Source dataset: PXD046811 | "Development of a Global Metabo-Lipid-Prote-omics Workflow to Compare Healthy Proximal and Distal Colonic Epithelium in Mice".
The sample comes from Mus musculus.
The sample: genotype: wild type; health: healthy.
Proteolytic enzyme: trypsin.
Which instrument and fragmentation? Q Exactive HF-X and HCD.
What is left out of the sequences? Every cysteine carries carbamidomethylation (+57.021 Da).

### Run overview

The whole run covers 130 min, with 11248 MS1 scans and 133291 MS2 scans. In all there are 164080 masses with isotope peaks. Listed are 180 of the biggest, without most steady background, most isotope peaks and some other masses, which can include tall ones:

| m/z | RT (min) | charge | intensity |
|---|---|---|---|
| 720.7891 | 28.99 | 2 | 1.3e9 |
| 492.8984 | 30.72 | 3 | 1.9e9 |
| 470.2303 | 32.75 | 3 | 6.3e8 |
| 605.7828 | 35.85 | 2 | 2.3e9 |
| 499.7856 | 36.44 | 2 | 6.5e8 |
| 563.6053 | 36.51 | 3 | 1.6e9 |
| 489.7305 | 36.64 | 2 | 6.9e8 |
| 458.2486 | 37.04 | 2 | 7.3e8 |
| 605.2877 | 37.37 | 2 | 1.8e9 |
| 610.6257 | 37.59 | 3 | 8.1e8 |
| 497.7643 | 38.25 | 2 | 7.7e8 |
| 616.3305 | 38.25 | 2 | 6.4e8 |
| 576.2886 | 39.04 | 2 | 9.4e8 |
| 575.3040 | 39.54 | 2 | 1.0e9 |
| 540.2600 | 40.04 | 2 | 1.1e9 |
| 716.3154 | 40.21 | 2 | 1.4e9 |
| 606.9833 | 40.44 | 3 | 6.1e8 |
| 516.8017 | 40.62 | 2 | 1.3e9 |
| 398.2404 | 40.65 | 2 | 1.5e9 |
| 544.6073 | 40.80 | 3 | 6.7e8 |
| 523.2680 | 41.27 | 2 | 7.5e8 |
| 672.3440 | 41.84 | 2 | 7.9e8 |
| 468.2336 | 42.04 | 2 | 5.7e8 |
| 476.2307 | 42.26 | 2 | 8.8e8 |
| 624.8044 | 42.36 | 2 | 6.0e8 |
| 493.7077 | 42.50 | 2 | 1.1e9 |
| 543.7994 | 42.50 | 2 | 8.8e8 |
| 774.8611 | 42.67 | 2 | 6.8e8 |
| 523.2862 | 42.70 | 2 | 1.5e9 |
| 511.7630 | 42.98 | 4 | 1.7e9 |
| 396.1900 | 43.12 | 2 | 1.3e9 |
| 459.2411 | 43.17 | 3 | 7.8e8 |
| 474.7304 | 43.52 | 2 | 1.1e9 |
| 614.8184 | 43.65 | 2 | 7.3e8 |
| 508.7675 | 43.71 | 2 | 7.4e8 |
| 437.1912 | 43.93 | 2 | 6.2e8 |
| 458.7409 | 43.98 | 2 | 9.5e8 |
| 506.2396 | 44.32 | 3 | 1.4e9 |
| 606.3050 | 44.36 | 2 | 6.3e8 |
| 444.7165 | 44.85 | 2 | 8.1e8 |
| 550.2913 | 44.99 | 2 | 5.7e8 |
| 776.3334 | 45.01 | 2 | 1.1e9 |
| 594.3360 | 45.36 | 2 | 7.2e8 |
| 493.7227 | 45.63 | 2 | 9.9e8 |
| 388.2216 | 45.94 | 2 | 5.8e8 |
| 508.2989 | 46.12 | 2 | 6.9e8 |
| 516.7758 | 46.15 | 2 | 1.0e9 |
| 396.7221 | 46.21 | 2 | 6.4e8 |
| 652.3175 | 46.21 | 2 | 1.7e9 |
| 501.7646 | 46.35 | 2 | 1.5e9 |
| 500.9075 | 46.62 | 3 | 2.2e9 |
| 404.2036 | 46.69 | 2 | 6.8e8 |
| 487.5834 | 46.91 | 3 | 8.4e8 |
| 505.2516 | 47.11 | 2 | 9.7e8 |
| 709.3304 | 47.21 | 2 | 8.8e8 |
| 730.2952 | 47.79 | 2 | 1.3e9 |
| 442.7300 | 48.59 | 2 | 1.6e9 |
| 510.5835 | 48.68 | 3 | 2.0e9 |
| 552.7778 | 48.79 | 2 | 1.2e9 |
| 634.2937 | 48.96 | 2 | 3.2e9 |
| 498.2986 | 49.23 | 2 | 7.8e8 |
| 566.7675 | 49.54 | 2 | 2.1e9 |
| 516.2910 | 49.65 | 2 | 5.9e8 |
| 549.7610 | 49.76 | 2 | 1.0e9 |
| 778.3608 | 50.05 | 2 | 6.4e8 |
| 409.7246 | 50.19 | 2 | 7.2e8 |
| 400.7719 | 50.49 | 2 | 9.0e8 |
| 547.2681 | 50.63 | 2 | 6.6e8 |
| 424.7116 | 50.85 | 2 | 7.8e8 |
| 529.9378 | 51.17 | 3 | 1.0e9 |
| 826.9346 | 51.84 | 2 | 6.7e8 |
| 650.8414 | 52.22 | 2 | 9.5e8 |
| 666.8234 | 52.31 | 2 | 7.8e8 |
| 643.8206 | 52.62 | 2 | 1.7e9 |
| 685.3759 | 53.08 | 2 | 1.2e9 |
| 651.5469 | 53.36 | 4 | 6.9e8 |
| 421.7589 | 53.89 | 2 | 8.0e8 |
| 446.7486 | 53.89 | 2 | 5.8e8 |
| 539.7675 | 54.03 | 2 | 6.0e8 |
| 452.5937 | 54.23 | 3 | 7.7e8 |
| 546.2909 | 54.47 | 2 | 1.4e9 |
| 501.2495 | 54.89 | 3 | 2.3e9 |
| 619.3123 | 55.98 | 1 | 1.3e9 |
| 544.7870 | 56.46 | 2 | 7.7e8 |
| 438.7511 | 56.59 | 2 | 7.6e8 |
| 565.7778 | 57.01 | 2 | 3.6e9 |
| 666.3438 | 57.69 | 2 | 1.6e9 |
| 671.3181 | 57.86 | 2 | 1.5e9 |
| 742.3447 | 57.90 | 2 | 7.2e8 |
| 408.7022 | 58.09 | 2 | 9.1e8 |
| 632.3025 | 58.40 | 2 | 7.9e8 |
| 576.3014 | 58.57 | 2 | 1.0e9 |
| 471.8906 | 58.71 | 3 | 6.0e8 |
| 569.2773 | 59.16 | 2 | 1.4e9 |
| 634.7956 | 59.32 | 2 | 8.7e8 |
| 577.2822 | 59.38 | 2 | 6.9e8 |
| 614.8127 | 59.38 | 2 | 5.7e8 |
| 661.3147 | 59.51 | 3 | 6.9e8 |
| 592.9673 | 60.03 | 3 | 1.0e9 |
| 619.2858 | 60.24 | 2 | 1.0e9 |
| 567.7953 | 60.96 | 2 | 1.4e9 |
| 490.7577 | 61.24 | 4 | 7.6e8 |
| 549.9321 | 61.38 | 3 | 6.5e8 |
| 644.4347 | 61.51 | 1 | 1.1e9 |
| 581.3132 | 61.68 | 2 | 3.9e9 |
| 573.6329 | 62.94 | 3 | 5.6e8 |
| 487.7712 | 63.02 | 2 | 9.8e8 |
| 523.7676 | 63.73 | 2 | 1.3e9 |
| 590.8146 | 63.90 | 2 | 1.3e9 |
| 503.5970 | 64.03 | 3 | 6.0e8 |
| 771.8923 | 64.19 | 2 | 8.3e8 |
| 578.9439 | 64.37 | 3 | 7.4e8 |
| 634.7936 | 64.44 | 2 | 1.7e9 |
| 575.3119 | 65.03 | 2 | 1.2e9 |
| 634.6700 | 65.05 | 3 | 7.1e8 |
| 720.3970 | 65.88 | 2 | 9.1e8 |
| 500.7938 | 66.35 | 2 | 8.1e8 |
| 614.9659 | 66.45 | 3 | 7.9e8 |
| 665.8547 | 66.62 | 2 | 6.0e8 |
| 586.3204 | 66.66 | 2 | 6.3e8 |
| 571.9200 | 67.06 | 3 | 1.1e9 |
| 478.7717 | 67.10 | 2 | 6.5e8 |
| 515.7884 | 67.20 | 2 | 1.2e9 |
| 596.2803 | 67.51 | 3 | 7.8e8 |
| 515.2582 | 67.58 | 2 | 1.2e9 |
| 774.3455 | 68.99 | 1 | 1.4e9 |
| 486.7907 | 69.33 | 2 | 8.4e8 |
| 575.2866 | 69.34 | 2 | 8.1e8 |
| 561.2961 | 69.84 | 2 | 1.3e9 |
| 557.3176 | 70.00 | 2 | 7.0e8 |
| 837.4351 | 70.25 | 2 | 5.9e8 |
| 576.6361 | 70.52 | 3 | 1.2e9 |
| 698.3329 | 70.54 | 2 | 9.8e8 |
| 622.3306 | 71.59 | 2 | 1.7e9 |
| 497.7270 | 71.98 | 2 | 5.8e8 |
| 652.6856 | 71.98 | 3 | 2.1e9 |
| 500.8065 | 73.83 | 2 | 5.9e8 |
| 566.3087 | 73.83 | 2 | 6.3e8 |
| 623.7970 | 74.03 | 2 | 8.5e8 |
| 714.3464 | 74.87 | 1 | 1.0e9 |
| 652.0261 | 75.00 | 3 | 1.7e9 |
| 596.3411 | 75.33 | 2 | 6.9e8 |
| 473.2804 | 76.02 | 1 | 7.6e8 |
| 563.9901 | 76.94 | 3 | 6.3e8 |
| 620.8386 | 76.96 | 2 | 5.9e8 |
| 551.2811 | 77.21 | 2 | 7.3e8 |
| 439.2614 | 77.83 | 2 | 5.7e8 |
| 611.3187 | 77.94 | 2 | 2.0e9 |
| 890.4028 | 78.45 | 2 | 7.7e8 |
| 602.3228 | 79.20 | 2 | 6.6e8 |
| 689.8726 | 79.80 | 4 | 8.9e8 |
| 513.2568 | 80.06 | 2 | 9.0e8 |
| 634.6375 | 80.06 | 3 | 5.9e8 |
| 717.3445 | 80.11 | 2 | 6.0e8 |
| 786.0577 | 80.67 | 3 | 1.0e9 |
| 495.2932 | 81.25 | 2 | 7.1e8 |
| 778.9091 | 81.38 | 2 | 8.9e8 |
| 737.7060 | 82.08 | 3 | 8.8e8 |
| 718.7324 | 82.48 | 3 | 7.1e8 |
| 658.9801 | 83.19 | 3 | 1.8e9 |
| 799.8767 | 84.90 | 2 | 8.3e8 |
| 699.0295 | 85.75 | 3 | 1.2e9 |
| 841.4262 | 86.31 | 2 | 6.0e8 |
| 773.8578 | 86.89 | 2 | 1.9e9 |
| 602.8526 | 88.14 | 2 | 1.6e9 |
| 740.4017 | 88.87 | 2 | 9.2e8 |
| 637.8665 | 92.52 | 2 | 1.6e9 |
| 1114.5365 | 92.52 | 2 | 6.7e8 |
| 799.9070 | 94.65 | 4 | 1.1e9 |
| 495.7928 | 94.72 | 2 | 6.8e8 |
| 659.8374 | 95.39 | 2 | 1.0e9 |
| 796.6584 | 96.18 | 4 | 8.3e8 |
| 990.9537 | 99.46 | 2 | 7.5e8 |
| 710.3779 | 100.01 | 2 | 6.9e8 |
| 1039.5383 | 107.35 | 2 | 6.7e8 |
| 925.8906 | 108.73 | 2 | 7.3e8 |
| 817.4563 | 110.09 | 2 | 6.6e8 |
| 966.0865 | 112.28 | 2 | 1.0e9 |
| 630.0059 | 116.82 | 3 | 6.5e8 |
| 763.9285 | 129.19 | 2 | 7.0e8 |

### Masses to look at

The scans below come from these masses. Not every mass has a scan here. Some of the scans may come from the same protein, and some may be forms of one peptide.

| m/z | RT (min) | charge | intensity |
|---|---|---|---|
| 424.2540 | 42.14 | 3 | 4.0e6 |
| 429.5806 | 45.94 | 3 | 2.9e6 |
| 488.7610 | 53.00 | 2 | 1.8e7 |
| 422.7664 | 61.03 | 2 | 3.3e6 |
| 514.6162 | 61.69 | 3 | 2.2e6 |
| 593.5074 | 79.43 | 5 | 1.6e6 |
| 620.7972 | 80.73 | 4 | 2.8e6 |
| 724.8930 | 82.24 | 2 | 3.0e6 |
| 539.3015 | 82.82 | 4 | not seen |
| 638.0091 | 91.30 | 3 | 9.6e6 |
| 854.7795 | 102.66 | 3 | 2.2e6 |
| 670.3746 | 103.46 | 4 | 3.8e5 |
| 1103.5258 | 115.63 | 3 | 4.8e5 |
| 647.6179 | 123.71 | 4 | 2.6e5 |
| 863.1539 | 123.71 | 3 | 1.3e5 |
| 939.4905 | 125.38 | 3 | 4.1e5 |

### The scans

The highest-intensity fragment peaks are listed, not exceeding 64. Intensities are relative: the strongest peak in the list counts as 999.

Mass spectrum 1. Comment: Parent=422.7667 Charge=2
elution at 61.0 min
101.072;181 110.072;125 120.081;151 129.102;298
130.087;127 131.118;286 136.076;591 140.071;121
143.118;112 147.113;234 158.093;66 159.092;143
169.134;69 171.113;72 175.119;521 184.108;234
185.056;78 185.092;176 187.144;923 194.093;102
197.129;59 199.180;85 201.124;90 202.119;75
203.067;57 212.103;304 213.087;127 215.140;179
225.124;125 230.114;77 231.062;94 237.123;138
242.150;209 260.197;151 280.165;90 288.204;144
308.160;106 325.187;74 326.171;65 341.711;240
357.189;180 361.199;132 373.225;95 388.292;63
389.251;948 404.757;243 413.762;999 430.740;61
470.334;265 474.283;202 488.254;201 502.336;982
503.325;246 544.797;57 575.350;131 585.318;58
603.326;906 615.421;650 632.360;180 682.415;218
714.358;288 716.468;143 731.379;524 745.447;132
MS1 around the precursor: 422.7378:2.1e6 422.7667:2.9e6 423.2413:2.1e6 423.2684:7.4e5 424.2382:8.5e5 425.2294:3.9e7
Interpretation: QTIITLR (prob. 99%)
From: Ras GTPase-activating-like protein IQGAP2 (Iqgap2, Q3UQ44)
Identified fragments: 413.76 (precursor-18^2+); 502.34 (y(4)); 389.25 (y(3)); 615.42 (y(5)); 175.12 (y(1)); 212.10 (b(2)-18); 101.07 (a(1)); 288.20 (y(2)); 716.47 (y(6)); 213.09 (b(2)-17); 230.11 (b(2)); 202.12 (a(2)); 325.19 (b(3)-18); 158.09 (y(1)-17); 326.17 (b(3)-17)

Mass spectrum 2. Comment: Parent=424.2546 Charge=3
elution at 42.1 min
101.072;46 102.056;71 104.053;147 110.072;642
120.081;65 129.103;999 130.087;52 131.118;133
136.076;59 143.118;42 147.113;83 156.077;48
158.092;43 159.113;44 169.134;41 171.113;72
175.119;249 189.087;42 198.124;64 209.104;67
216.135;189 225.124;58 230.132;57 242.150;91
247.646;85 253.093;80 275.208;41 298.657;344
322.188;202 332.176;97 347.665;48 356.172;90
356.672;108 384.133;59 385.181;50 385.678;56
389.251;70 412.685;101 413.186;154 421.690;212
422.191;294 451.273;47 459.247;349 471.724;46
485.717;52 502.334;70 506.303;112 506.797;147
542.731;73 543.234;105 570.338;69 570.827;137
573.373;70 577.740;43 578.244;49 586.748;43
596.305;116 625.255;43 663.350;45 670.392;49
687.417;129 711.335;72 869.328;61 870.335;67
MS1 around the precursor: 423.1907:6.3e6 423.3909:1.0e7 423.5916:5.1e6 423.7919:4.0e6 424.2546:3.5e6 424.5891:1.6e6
Interpretation: LQQTLNALNKK (prob. 99%)
From: Ras GTPase-activating-like protein IQGAP2 (Iqgap2, Q3UQ44)
Identified fragments: 129.10 (y(1)-18); 506.80 (y(9)-17^2+); 570.83 (y(10)-17^2+); 687.42 (y(6)); 506.30 (y(9)-18^2+); 242.15 (b(2)); 147.11 (y(1)); 573.37 (y(5)); 502.33 (y(4)); 389.25 (y(3)); 225.12 (b(2)-17); 130.09 (y(1)-17); 670.39 (y(6)-17); 451.27 (y(8)^2+); 101.07 (imm Q); 275.21 (y(2))

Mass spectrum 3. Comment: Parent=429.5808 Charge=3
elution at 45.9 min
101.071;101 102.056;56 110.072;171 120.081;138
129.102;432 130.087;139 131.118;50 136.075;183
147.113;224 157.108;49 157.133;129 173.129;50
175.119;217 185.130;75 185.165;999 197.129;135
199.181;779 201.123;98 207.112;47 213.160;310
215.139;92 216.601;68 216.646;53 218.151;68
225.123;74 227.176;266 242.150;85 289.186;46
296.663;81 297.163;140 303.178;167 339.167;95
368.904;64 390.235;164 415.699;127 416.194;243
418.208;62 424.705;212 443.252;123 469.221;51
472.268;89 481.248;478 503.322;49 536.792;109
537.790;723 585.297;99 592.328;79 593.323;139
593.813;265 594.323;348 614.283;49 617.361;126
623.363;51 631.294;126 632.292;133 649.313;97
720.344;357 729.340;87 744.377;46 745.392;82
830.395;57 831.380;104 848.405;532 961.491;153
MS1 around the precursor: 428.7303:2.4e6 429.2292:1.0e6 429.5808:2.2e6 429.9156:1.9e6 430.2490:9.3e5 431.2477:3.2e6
Interpretation: VIIIQACRGEK (prob. 99%)
From: Caspase-1 (Casp1, P29452)
Identified fragments: 185.17 (a(2)); 199.18 (int. II-28); 537.79 (y(9)^2+); 848.41 (y(7)); 481.25 (y(8)^2+); 129.10 (y(1)-18); 720.34 (y(6)); 213.16 (b(2)); 227.18 (int. II); 416.19 (y(7)-17^2+); 147.11 (y(1)); 424.71 (y(7)^2+); 961.49 (y(8)); 130.09 (y(1)-17); 415.70 (y(7)-18^2+); 631.29 (y(5)-18); 831.38 (y(7)-17); 101.07 (imm Q); 649.31 (y(5)); 242.15 (int. IQ); 830.40 (y(7)-18); 102.06 (imm E)

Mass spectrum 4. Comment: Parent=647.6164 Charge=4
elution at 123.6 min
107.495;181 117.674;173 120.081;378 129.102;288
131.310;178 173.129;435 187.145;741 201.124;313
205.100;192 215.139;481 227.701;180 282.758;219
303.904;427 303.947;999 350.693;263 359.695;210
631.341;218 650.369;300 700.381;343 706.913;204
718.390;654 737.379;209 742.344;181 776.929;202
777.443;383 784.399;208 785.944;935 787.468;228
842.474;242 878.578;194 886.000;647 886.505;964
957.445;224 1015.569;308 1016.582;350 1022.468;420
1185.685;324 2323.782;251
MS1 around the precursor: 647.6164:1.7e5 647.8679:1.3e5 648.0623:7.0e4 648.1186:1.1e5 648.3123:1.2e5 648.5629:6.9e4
Interpretation: KQFINSVSIGTINGLLDELLEKR (prob. 90%)
From: Caspase-1 (Casp1, P29452)
Identified fragments: 886.51 (y(16)^2+ isotope); 785.94 (y(14)^2+); 187.15 (int. TI-28); 718.39 (b(6)); 886.00 (y(16)^2+); 215.14 (int. TI); 173.13 (int. SI-28); 777.44 (y(14)-17^2+); 120.08 (imm F); 700.38 (b(6)-18); 1185.69 (y(10)); 201.12 (int. SI); 1015.57 (y(8)); 650.37 (y(11)^2+); 350.69 (b(6)-18^2+); 842.47 (y(15)^2+); 787.47 (y(6)); 359.70 (b(6)^2+); 706.91 (y(12)^2+); 776.93 (y(14)-18^2+)

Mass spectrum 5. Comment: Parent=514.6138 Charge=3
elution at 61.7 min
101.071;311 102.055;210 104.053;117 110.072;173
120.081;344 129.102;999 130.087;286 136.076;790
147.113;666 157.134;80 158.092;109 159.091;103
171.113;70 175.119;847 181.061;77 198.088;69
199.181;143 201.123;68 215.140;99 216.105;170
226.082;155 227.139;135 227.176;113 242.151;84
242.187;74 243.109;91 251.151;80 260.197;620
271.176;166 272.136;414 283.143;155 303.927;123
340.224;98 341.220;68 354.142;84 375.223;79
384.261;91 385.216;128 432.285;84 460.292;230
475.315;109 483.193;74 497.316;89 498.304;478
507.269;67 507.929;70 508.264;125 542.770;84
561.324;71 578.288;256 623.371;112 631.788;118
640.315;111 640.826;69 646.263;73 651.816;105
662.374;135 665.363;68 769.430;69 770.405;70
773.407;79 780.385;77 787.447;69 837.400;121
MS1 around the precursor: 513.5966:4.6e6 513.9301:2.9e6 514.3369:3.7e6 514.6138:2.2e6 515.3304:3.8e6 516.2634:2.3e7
Interpretation: KAFLYEQTESVVK (prob. 90%)
From: Ras GTPase-activating-like protein IQGAP2 (Iqgap2, Q3UQ44)
Identified fragments: 129.10 (y(1)-18); 136.08 (imm Y); 147.11 (y(1)); 120.08 (imm F); 101.07 (imm Q); 130.09 (y(1)-17); 460.29 (b(4)); 102.06 (imm E); 662.37 (y(6)); 640.32 (b(11)-17^2+); 432.29 (y(4)); 773.41 (y(7)-17); 561.32 (y(5))

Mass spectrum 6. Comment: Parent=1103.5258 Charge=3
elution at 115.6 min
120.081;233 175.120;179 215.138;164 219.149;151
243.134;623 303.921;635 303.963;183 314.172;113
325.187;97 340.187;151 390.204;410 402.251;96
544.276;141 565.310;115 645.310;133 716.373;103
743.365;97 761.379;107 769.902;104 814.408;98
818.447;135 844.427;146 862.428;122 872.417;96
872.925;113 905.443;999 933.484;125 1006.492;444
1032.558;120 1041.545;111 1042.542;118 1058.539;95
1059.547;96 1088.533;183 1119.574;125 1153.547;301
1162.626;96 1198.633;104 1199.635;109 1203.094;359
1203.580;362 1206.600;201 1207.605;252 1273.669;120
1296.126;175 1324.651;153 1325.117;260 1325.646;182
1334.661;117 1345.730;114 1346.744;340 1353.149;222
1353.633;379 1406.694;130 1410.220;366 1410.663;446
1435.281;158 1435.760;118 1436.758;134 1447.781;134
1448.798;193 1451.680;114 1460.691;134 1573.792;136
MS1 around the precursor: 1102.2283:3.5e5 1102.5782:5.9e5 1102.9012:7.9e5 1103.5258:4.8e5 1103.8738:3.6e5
Interpretation: LEFVN(deam)GGWVMNDEAATHYGAIVDQMTLGLR (prob. 90%)
From: Lysosomal alpha-mannosidase (Man2b1, O09159)
Identified fragments: 243.13 (b(2)); 1410.66 (y(26)^2+); 390.20 (b(3)); 1203.09 (y(22)^2+); 1153.55 (y(21)^2+); 120.08 (imm F); 1353.15 (y(25)^2+); 175.12 (y(1)); 1296.13 (y(23)^2+); 215.14 (a(2)); 1324.65 (y(24)^2+); 1436.76 (y(13)); 933.48 (y(8)); 1032.56 (y(9)); 1451.68 (y(27)-17^2+); 1199.64 (y(11)-17)

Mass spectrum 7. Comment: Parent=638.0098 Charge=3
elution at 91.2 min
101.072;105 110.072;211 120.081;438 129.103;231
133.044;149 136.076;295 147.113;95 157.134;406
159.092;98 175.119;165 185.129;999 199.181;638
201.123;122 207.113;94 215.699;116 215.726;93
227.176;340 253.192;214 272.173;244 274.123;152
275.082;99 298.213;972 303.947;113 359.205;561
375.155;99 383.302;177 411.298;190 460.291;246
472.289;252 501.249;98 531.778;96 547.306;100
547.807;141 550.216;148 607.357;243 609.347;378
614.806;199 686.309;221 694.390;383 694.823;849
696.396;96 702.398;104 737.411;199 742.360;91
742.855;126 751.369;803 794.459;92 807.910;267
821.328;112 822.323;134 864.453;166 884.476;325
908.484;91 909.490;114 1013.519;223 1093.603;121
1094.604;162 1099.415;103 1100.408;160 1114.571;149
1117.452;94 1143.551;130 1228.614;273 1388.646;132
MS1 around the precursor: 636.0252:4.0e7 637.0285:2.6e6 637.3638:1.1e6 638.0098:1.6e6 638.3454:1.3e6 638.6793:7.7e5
Interpretation: LALIICNTEFQHLSPR (prob. 99%)
From: Caspase-1 (Casp1, P29452)
Identified fragments: 185.13 (b(2)); 298.21 (b(3)); 694.82 (y(11)^2+); 751.37 (y(12)^2+); 199.18 (int. LI-28); 359.21 (y(3)); 120.08 (imm F); 157.13 (a(2)); 609.35 (y(5)); 227.18 (int. LI); 884.48 (y(7)); 1228.61 (y(10)); 807.91 (y(13)^2+); 472.29 (y(4)); 272.17 (y(2)); 1013.52 (y(8)); 686.31 (y(11)-17^2+); 110.07 (imm H); 614.81 (y(10)^2+); 737.41 (y(6)); 411.30 (b(4)); 383.30 (a(4)); 864.45 (y(14)^2+); 175.12 (y(1)); 274.12 (int. IC); 1114.57 (y(9)); 133.04 (imm C(cam)); 1388.65 (y(11)); 742.86 (y(12)-17^2+); 201.12 (int. LS); 101.07 (imm Q); 275.08 (int. CN); 501.25 (int. IICN); 742.36 (y(12)-18^2+)
Another precursor seems to contribute: QDWEHAAYDVSFATIR, 3+, precursor 636.97. Ions: 460.29 (y(4)); 607.36 (y(5)); 694.39 (y(6)); 908.48 (y(8))

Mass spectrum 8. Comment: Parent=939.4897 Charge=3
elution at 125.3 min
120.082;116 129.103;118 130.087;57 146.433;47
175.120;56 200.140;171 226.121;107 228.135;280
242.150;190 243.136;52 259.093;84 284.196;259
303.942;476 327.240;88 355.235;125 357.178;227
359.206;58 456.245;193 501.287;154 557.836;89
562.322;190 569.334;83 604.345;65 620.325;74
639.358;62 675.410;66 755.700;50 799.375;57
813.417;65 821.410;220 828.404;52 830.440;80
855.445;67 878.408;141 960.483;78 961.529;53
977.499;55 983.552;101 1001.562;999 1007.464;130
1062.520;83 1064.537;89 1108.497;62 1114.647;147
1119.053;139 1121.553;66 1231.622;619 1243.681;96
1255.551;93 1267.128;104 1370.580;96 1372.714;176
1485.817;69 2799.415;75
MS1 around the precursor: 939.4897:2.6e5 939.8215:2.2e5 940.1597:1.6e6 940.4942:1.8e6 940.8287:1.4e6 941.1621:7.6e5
Interpretation: LGIAPQIQDLLGKVDFTEEEISNMR (prob. 99%)
From: Ras GTPase-activating-like protein IQGAP2 (Iqgap2, Q3UQ44)
Identified fragments: 1231.62 (y(21)^2+); 284.20 (b(3)); 357.18 (int. IQD); 242.15 (int. GIA); 878.41 (y(7)); 1119.05 (y(19)^2+); 1007.46 (y(8)); 355.24 (b(4)); 120.08 (imm F); 1267.13 (y(22)^2+); 1370.58 (y(11)); 1255.55 (y(10)); 327.24 (a(4)); 1062.52 (y(18)^2+); 620.33 (y(5)); 675.41 (b(7)-18); 1108.50 (y(9)); 799.38 (y(13)^2+); 175.12 (y(1)); 961.53 (b(18)-17^2+)

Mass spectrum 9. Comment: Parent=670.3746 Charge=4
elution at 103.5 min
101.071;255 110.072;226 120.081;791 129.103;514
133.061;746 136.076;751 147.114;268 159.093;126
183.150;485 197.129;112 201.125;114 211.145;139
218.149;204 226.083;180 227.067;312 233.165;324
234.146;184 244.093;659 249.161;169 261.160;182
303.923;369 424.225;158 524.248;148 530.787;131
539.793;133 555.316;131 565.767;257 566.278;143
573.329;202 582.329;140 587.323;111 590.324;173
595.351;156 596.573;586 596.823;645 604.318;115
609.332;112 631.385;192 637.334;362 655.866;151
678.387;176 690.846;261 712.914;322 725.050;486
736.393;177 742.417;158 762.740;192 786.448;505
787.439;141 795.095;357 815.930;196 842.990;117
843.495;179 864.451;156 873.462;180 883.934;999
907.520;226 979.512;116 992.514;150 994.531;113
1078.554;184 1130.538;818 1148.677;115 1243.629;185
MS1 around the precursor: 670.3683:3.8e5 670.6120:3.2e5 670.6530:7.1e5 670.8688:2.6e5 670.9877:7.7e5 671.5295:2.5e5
Interpretation: KTLETYQQLFYLLQTKPSYLAK picked at isotope +2 (prob. 99%)
From: Ras GTPase-activating-like protein IQGAP2 (Iqgap2, Q3UQ44)
Identified fragments: 120.08 (imm F); 136.08 (imm Y); 129.10 (y(1)-18); 786.45 (y(13)^2+); 712.91 (y(12)^2+); 147.11 (y(1)); 101.07 (imm Q); 907.52 (y(8)); 218.15 (y(2)); 573.33 (b(5)); 631.39 (y(11)^2+); 843.50 (y(14)^2+ isotope); 736.39 (b(6)); 678.39 (y(6)); 424.23 (int. LFY); 864.45 (b(7)); 992.51 (b(8)); 555.32 (b(5)-18); 842.99 (y(14)^2+); 1148.68 (y(10)); 201.13 (y(2)-17)

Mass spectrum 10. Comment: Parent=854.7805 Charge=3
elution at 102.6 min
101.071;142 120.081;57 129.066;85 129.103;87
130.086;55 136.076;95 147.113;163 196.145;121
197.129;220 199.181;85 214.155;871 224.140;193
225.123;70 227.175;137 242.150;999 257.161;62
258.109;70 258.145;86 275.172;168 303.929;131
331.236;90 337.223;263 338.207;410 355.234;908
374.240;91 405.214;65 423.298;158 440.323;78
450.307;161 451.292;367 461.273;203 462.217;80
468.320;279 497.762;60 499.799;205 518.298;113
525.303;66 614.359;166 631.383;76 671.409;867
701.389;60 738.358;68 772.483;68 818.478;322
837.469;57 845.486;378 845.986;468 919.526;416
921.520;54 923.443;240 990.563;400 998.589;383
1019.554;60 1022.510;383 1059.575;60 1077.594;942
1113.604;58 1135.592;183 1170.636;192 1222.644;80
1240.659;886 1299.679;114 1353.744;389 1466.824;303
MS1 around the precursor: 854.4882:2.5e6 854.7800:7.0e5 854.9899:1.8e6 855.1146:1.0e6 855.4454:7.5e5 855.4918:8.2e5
Interpretation: MAAVDHINAVLQEGDPENTLLALK (prob. 90%)
From: Ras GTPase-activating-like protein IQGAP2 (Iqgap2, Q3UQ44)
Identified fragments: 998.59 (y(9)); 1022.51 (b(10)); 923.44 (b(9)); 499.80 (y(9)^2+); 1170.64 (y(11)); 1135.59 (b(11)); 147.11 (y(1)); 101.07 (imm Q); 1299.68 (y(12)); 331.24 (y(3)); 129.10 (y(1)-18); 772.48 (y(7)); 738.36 (b(7)); 1113.60 (y(10)); 130.09 (y(1)-17)
Another precursor seems to contribute: QILLYSATFPLSVQK, 2+, precursor 854.49. Ions: 242.15 (b(2)); 275.17 (y(2)); 355.23 (b(3)); 374.24 (y(3)); 461.27 (y(4)); 468.32 (b(4)); 631.38 (b(5)); 671.41 (y(6)); 818.48 (y(7)); 919.53 (y(8)); 990.56 (y(9)); 1077.59 (y(10)); 1240.66 (y(11)); 1353.74 (y(12)); 1466.82 (y(13))

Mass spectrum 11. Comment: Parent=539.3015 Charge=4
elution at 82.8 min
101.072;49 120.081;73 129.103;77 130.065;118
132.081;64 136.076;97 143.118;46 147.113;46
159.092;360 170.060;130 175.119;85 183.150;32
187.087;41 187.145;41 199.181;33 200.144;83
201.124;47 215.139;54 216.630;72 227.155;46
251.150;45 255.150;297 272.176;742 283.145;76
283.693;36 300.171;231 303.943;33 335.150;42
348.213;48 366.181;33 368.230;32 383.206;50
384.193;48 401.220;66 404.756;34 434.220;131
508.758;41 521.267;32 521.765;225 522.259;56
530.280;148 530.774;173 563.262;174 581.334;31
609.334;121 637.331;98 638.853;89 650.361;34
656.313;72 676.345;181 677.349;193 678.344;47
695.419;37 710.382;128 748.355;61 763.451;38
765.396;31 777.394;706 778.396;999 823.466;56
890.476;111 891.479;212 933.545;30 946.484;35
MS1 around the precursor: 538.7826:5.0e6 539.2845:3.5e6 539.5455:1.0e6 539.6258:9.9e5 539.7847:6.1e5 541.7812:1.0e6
Interpretation: LHDKGVLLGIDDLQTNKFK (prob. 90%)
From: a variant or close relative of Ras GTPase-activating-like protein IQGAP2 (Iqgap2, Q3UQ44)
Identified fragments: 255.15 (b(7)^3+); 638.85 (b(12)^2+); 129.10 (y(1)-18); 120.08 (imm F); 101.07 (imm Q); 147.11 (y(1)); 251.15 (b(2)); 763.45 (b(7)); 650.36 (b(6)); 366.18 (b(3)); 581.33 (b(11)^2+); 933.55 (b(9))
Another precursor seems to contribute: WLTLEVCR, 2+, precursor 538.78. Ions: 175.12 (y(1)); 300.17 (b(2)); 335.15 (y(2)); 401.22 (b(3)); 434.22 (y(3)); 563.26 (y(4)); 676.35 (y(5)); 777.39 (y(6)); 890.48 (y(7))

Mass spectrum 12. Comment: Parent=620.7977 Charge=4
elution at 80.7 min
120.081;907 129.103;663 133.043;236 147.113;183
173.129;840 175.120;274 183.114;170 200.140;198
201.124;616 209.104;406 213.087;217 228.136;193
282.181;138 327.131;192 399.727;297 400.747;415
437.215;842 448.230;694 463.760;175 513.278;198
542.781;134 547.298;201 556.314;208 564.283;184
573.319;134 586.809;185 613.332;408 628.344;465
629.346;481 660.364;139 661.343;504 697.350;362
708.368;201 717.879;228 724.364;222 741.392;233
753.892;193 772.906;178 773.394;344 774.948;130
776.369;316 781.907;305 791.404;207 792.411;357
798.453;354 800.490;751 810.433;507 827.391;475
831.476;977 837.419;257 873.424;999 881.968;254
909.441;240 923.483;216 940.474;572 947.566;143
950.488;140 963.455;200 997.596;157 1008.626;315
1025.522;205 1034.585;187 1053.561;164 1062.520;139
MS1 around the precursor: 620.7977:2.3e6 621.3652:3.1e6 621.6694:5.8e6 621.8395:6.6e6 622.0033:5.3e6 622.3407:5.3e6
Interpretation: AHIEKDFIAFCSSTPDNVSWR (prob. 90%)
From: Caspase-1 (Casp1, P29452)
Identified fragments: 873.42 (y(7)); 120.08 (imm F); 437.22 (y(7)^2+); 448.23 (y(3)); 661.34 (y(5)); 827.39 (precursor^3+); 209.10 (b(2)); 776.37 (y(6)); 175.12 (y(1)); 133.04 (imm C(cam)); 547.30 (y(4)); 513.28 (b(9)^2+); 327.13 (int. PDN); 586.81 (b(10)^2+)
Another precursor seems to contribute: TVLQRPLSLIQGPPGTGK, 3+, precursor 621.37. Ions: 147.11 (y(1)); 201.12 (b(2)); 556.31 (y(6)); 613.33 (y(7)); 741.39 (y(8)); 1008.63 (b(9))

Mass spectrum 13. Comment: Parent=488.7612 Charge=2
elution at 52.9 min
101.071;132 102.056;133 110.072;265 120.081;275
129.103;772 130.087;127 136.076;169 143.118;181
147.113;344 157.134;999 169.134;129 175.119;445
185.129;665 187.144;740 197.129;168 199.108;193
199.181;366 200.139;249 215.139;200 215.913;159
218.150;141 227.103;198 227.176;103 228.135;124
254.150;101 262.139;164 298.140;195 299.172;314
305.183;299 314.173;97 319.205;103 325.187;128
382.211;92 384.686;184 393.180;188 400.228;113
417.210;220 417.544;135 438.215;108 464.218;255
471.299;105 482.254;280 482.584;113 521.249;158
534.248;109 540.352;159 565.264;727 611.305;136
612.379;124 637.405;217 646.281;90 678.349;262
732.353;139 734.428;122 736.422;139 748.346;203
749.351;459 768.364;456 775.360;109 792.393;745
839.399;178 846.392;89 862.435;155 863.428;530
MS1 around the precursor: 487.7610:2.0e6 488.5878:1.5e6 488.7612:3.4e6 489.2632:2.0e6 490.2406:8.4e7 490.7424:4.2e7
Interpretation: LANITAMDK (prob. 99%)
From: Caspase-1 (Casp1, P29452)
Identified fragments: 157.13 (a(2)); 129.10 (y(1)-18); 792.39 (y(7)); 565.26 (y(5)); 185.13 (b(2)); 863.43 (y(8)); 147.11 (y(1)); 299.17 (b(3)); 678.35 (y(6)); 464.22 (y(4)); 393.18 (y(3)); 262.14 (y(2)); 130.09 (y(1)-17); 775.36 (y(7)-17)

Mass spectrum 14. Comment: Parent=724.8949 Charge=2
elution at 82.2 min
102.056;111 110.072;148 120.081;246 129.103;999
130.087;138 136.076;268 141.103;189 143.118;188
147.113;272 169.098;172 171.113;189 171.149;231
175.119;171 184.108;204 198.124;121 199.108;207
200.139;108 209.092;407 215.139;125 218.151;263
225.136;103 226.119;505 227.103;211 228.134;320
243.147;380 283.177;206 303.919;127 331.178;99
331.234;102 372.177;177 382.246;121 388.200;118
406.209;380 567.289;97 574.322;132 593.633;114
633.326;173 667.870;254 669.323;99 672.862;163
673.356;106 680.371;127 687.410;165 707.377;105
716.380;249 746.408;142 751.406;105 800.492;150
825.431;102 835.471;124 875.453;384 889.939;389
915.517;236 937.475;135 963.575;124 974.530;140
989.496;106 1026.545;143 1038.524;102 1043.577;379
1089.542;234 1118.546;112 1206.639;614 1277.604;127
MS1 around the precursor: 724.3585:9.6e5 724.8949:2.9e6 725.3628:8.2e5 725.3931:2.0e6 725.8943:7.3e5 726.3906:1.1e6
Interpretation: NKYQDILNEIAK (prob. 99%)
From: Ras GTPase-activating-like protein IQGAP2 (Iqgap2, Q3UQ44)
Identified fragments: 129.10 (y(1)-18); 1206.64 (y(10)); 226.12 (b(2)-17); 243.15 (b(2)); 406.21 (b(3)); 1043.58 (y(9)); 147.11 (y(1)); 136.08 (imm Y); 218.15 (y(2)); 667.87 (y(11)^2+); 716.38 (precursor-17^2+); 915.52 (y(8)); 687.41 (y(6)); 800.49 (y(7)); 1026.55 (y(9)-17); 130.09 (y(1)-17); 574.32 (y(5)); 388.20 (b(3)-18); 1118.55 (b(9)); 102.06 (imm E); 200.14 (y(2)-18); 225.14 (b(2)-18); 331.23 (y(3))
Another precursor seems to contribute: VAGMDVELTVEER, 2+, precursor 724.36. Ions: 171.11 (b(2)); 175.12 (y(1)); 228.13 (b(3)); 633.33 (y(5)); 746.41 (y(6)); 875.45 (y(7)); 1089.54 (y(9)); 1277.60 (y(11))

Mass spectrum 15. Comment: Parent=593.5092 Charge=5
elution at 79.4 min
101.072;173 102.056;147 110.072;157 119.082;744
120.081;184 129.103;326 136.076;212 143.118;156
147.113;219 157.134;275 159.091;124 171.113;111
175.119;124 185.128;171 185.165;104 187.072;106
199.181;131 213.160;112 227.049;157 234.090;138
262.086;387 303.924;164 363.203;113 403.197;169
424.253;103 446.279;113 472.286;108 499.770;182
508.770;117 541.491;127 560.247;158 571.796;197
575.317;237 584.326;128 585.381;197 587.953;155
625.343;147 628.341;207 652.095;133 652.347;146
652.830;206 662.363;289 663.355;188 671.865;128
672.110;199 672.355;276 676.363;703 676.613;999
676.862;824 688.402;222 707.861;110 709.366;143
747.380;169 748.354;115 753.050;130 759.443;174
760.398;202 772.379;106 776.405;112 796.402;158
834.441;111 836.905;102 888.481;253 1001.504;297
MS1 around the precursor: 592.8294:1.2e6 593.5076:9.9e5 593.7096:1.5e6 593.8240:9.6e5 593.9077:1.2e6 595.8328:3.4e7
Interpretation: TCPPTKPGMLNVHLLPHTHDDVGWLK (prob. 90%)
From: Lysosomal alpha-mannosidase (Man2b1, O09159)
Identified fragments: 262.09 (b(2)); 129.10 (y(1)-18); 147.11 (y(1)); 652.83 (y(11)^2+); 760.40 (y(20)^3+); 403.20 (y(10)^3+); 110.07 (imm H); 709.37 (y(12)^2+); 234.09 (a(2)); 159.09 (imm W); 446.28 (y(3)); 834.44 (y(14)^2+)
Another precursor seems to contribute: GLQEALETVAR, 2+, precursor 593.82. Ions: 171.11 (b(2)); 175.12 (y(1)); 575.32 (y(5)); 688.40 (y(6)); 759.44 (y(7)); 888.48 (y(8))

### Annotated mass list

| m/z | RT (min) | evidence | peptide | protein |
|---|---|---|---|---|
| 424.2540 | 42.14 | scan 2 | LQQTLNALNKK | Iqgap2 |
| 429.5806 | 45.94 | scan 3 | VIIIQACRGEK | Casp1 |
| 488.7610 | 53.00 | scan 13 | LANITAMDK | Casp1 |
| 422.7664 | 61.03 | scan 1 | QTIITLR | Iqgap2 |
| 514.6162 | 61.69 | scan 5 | KAFLYEQTESVVK | Iqgap2 |
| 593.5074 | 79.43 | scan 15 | TCPPTKPGMLNVHLLPHTHDDVGWLK | Man2b1 |
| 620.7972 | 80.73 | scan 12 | AHIEKDFIAFCSSTPDNVSWR | Casp1 |
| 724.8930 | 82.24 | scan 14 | NKYQDILNEIAK | Iqgap2 |
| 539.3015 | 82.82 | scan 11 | LHDKGVLLGIDDLQTNKFK | a variant or close relative of Iqgap2 |
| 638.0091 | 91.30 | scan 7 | LALIICNTEFQHLSPR | Casp1 |
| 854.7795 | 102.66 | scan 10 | MAAVDHINAVLQEGDPENTLLALK | Iqgap2 |
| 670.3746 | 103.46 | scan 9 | KTLETYQQLFYLLQTKPSYLAK picked at isotope +2 | Iqgap2 |
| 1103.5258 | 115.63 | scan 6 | LEFVN(deam)GGWVMNDEAATHYGAIVDQMTLGLR | Man2b1 |
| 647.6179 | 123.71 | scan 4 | KQFINSVSIGTINGLLDELLEKR | Casp1 |
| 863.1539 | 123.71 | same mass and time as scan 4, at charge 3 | KQFINSVSIGTINGLLDELLEKR | Casp1 |
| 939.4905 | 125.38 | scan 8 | LGIAPQIQDLLGKVDFTEEEISNMR | Iqgap2 |

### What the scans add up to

- Scans 1, 2, 5, 8, 9, 10, 11 and 14: 8 peptides of Ras GTPase-activating-like protein IQGAP2 (Iqgap2, Q3UQ44) or of its close relatives.
- Scans 3, 4, 7, 12 and 13: 5 peptides of Caspase-1 (Casp1, P29452). These scans cover residues 11-33, 45-53, 163-178, 278-288 and 319-339 of its 402 residues.
- Scans 6 and 15: 2 peptides of Lysosomal alpha-mannosidase (Man2b1, O09159). These scans cover residues 54-79 and 148-177 of its 1013 residues.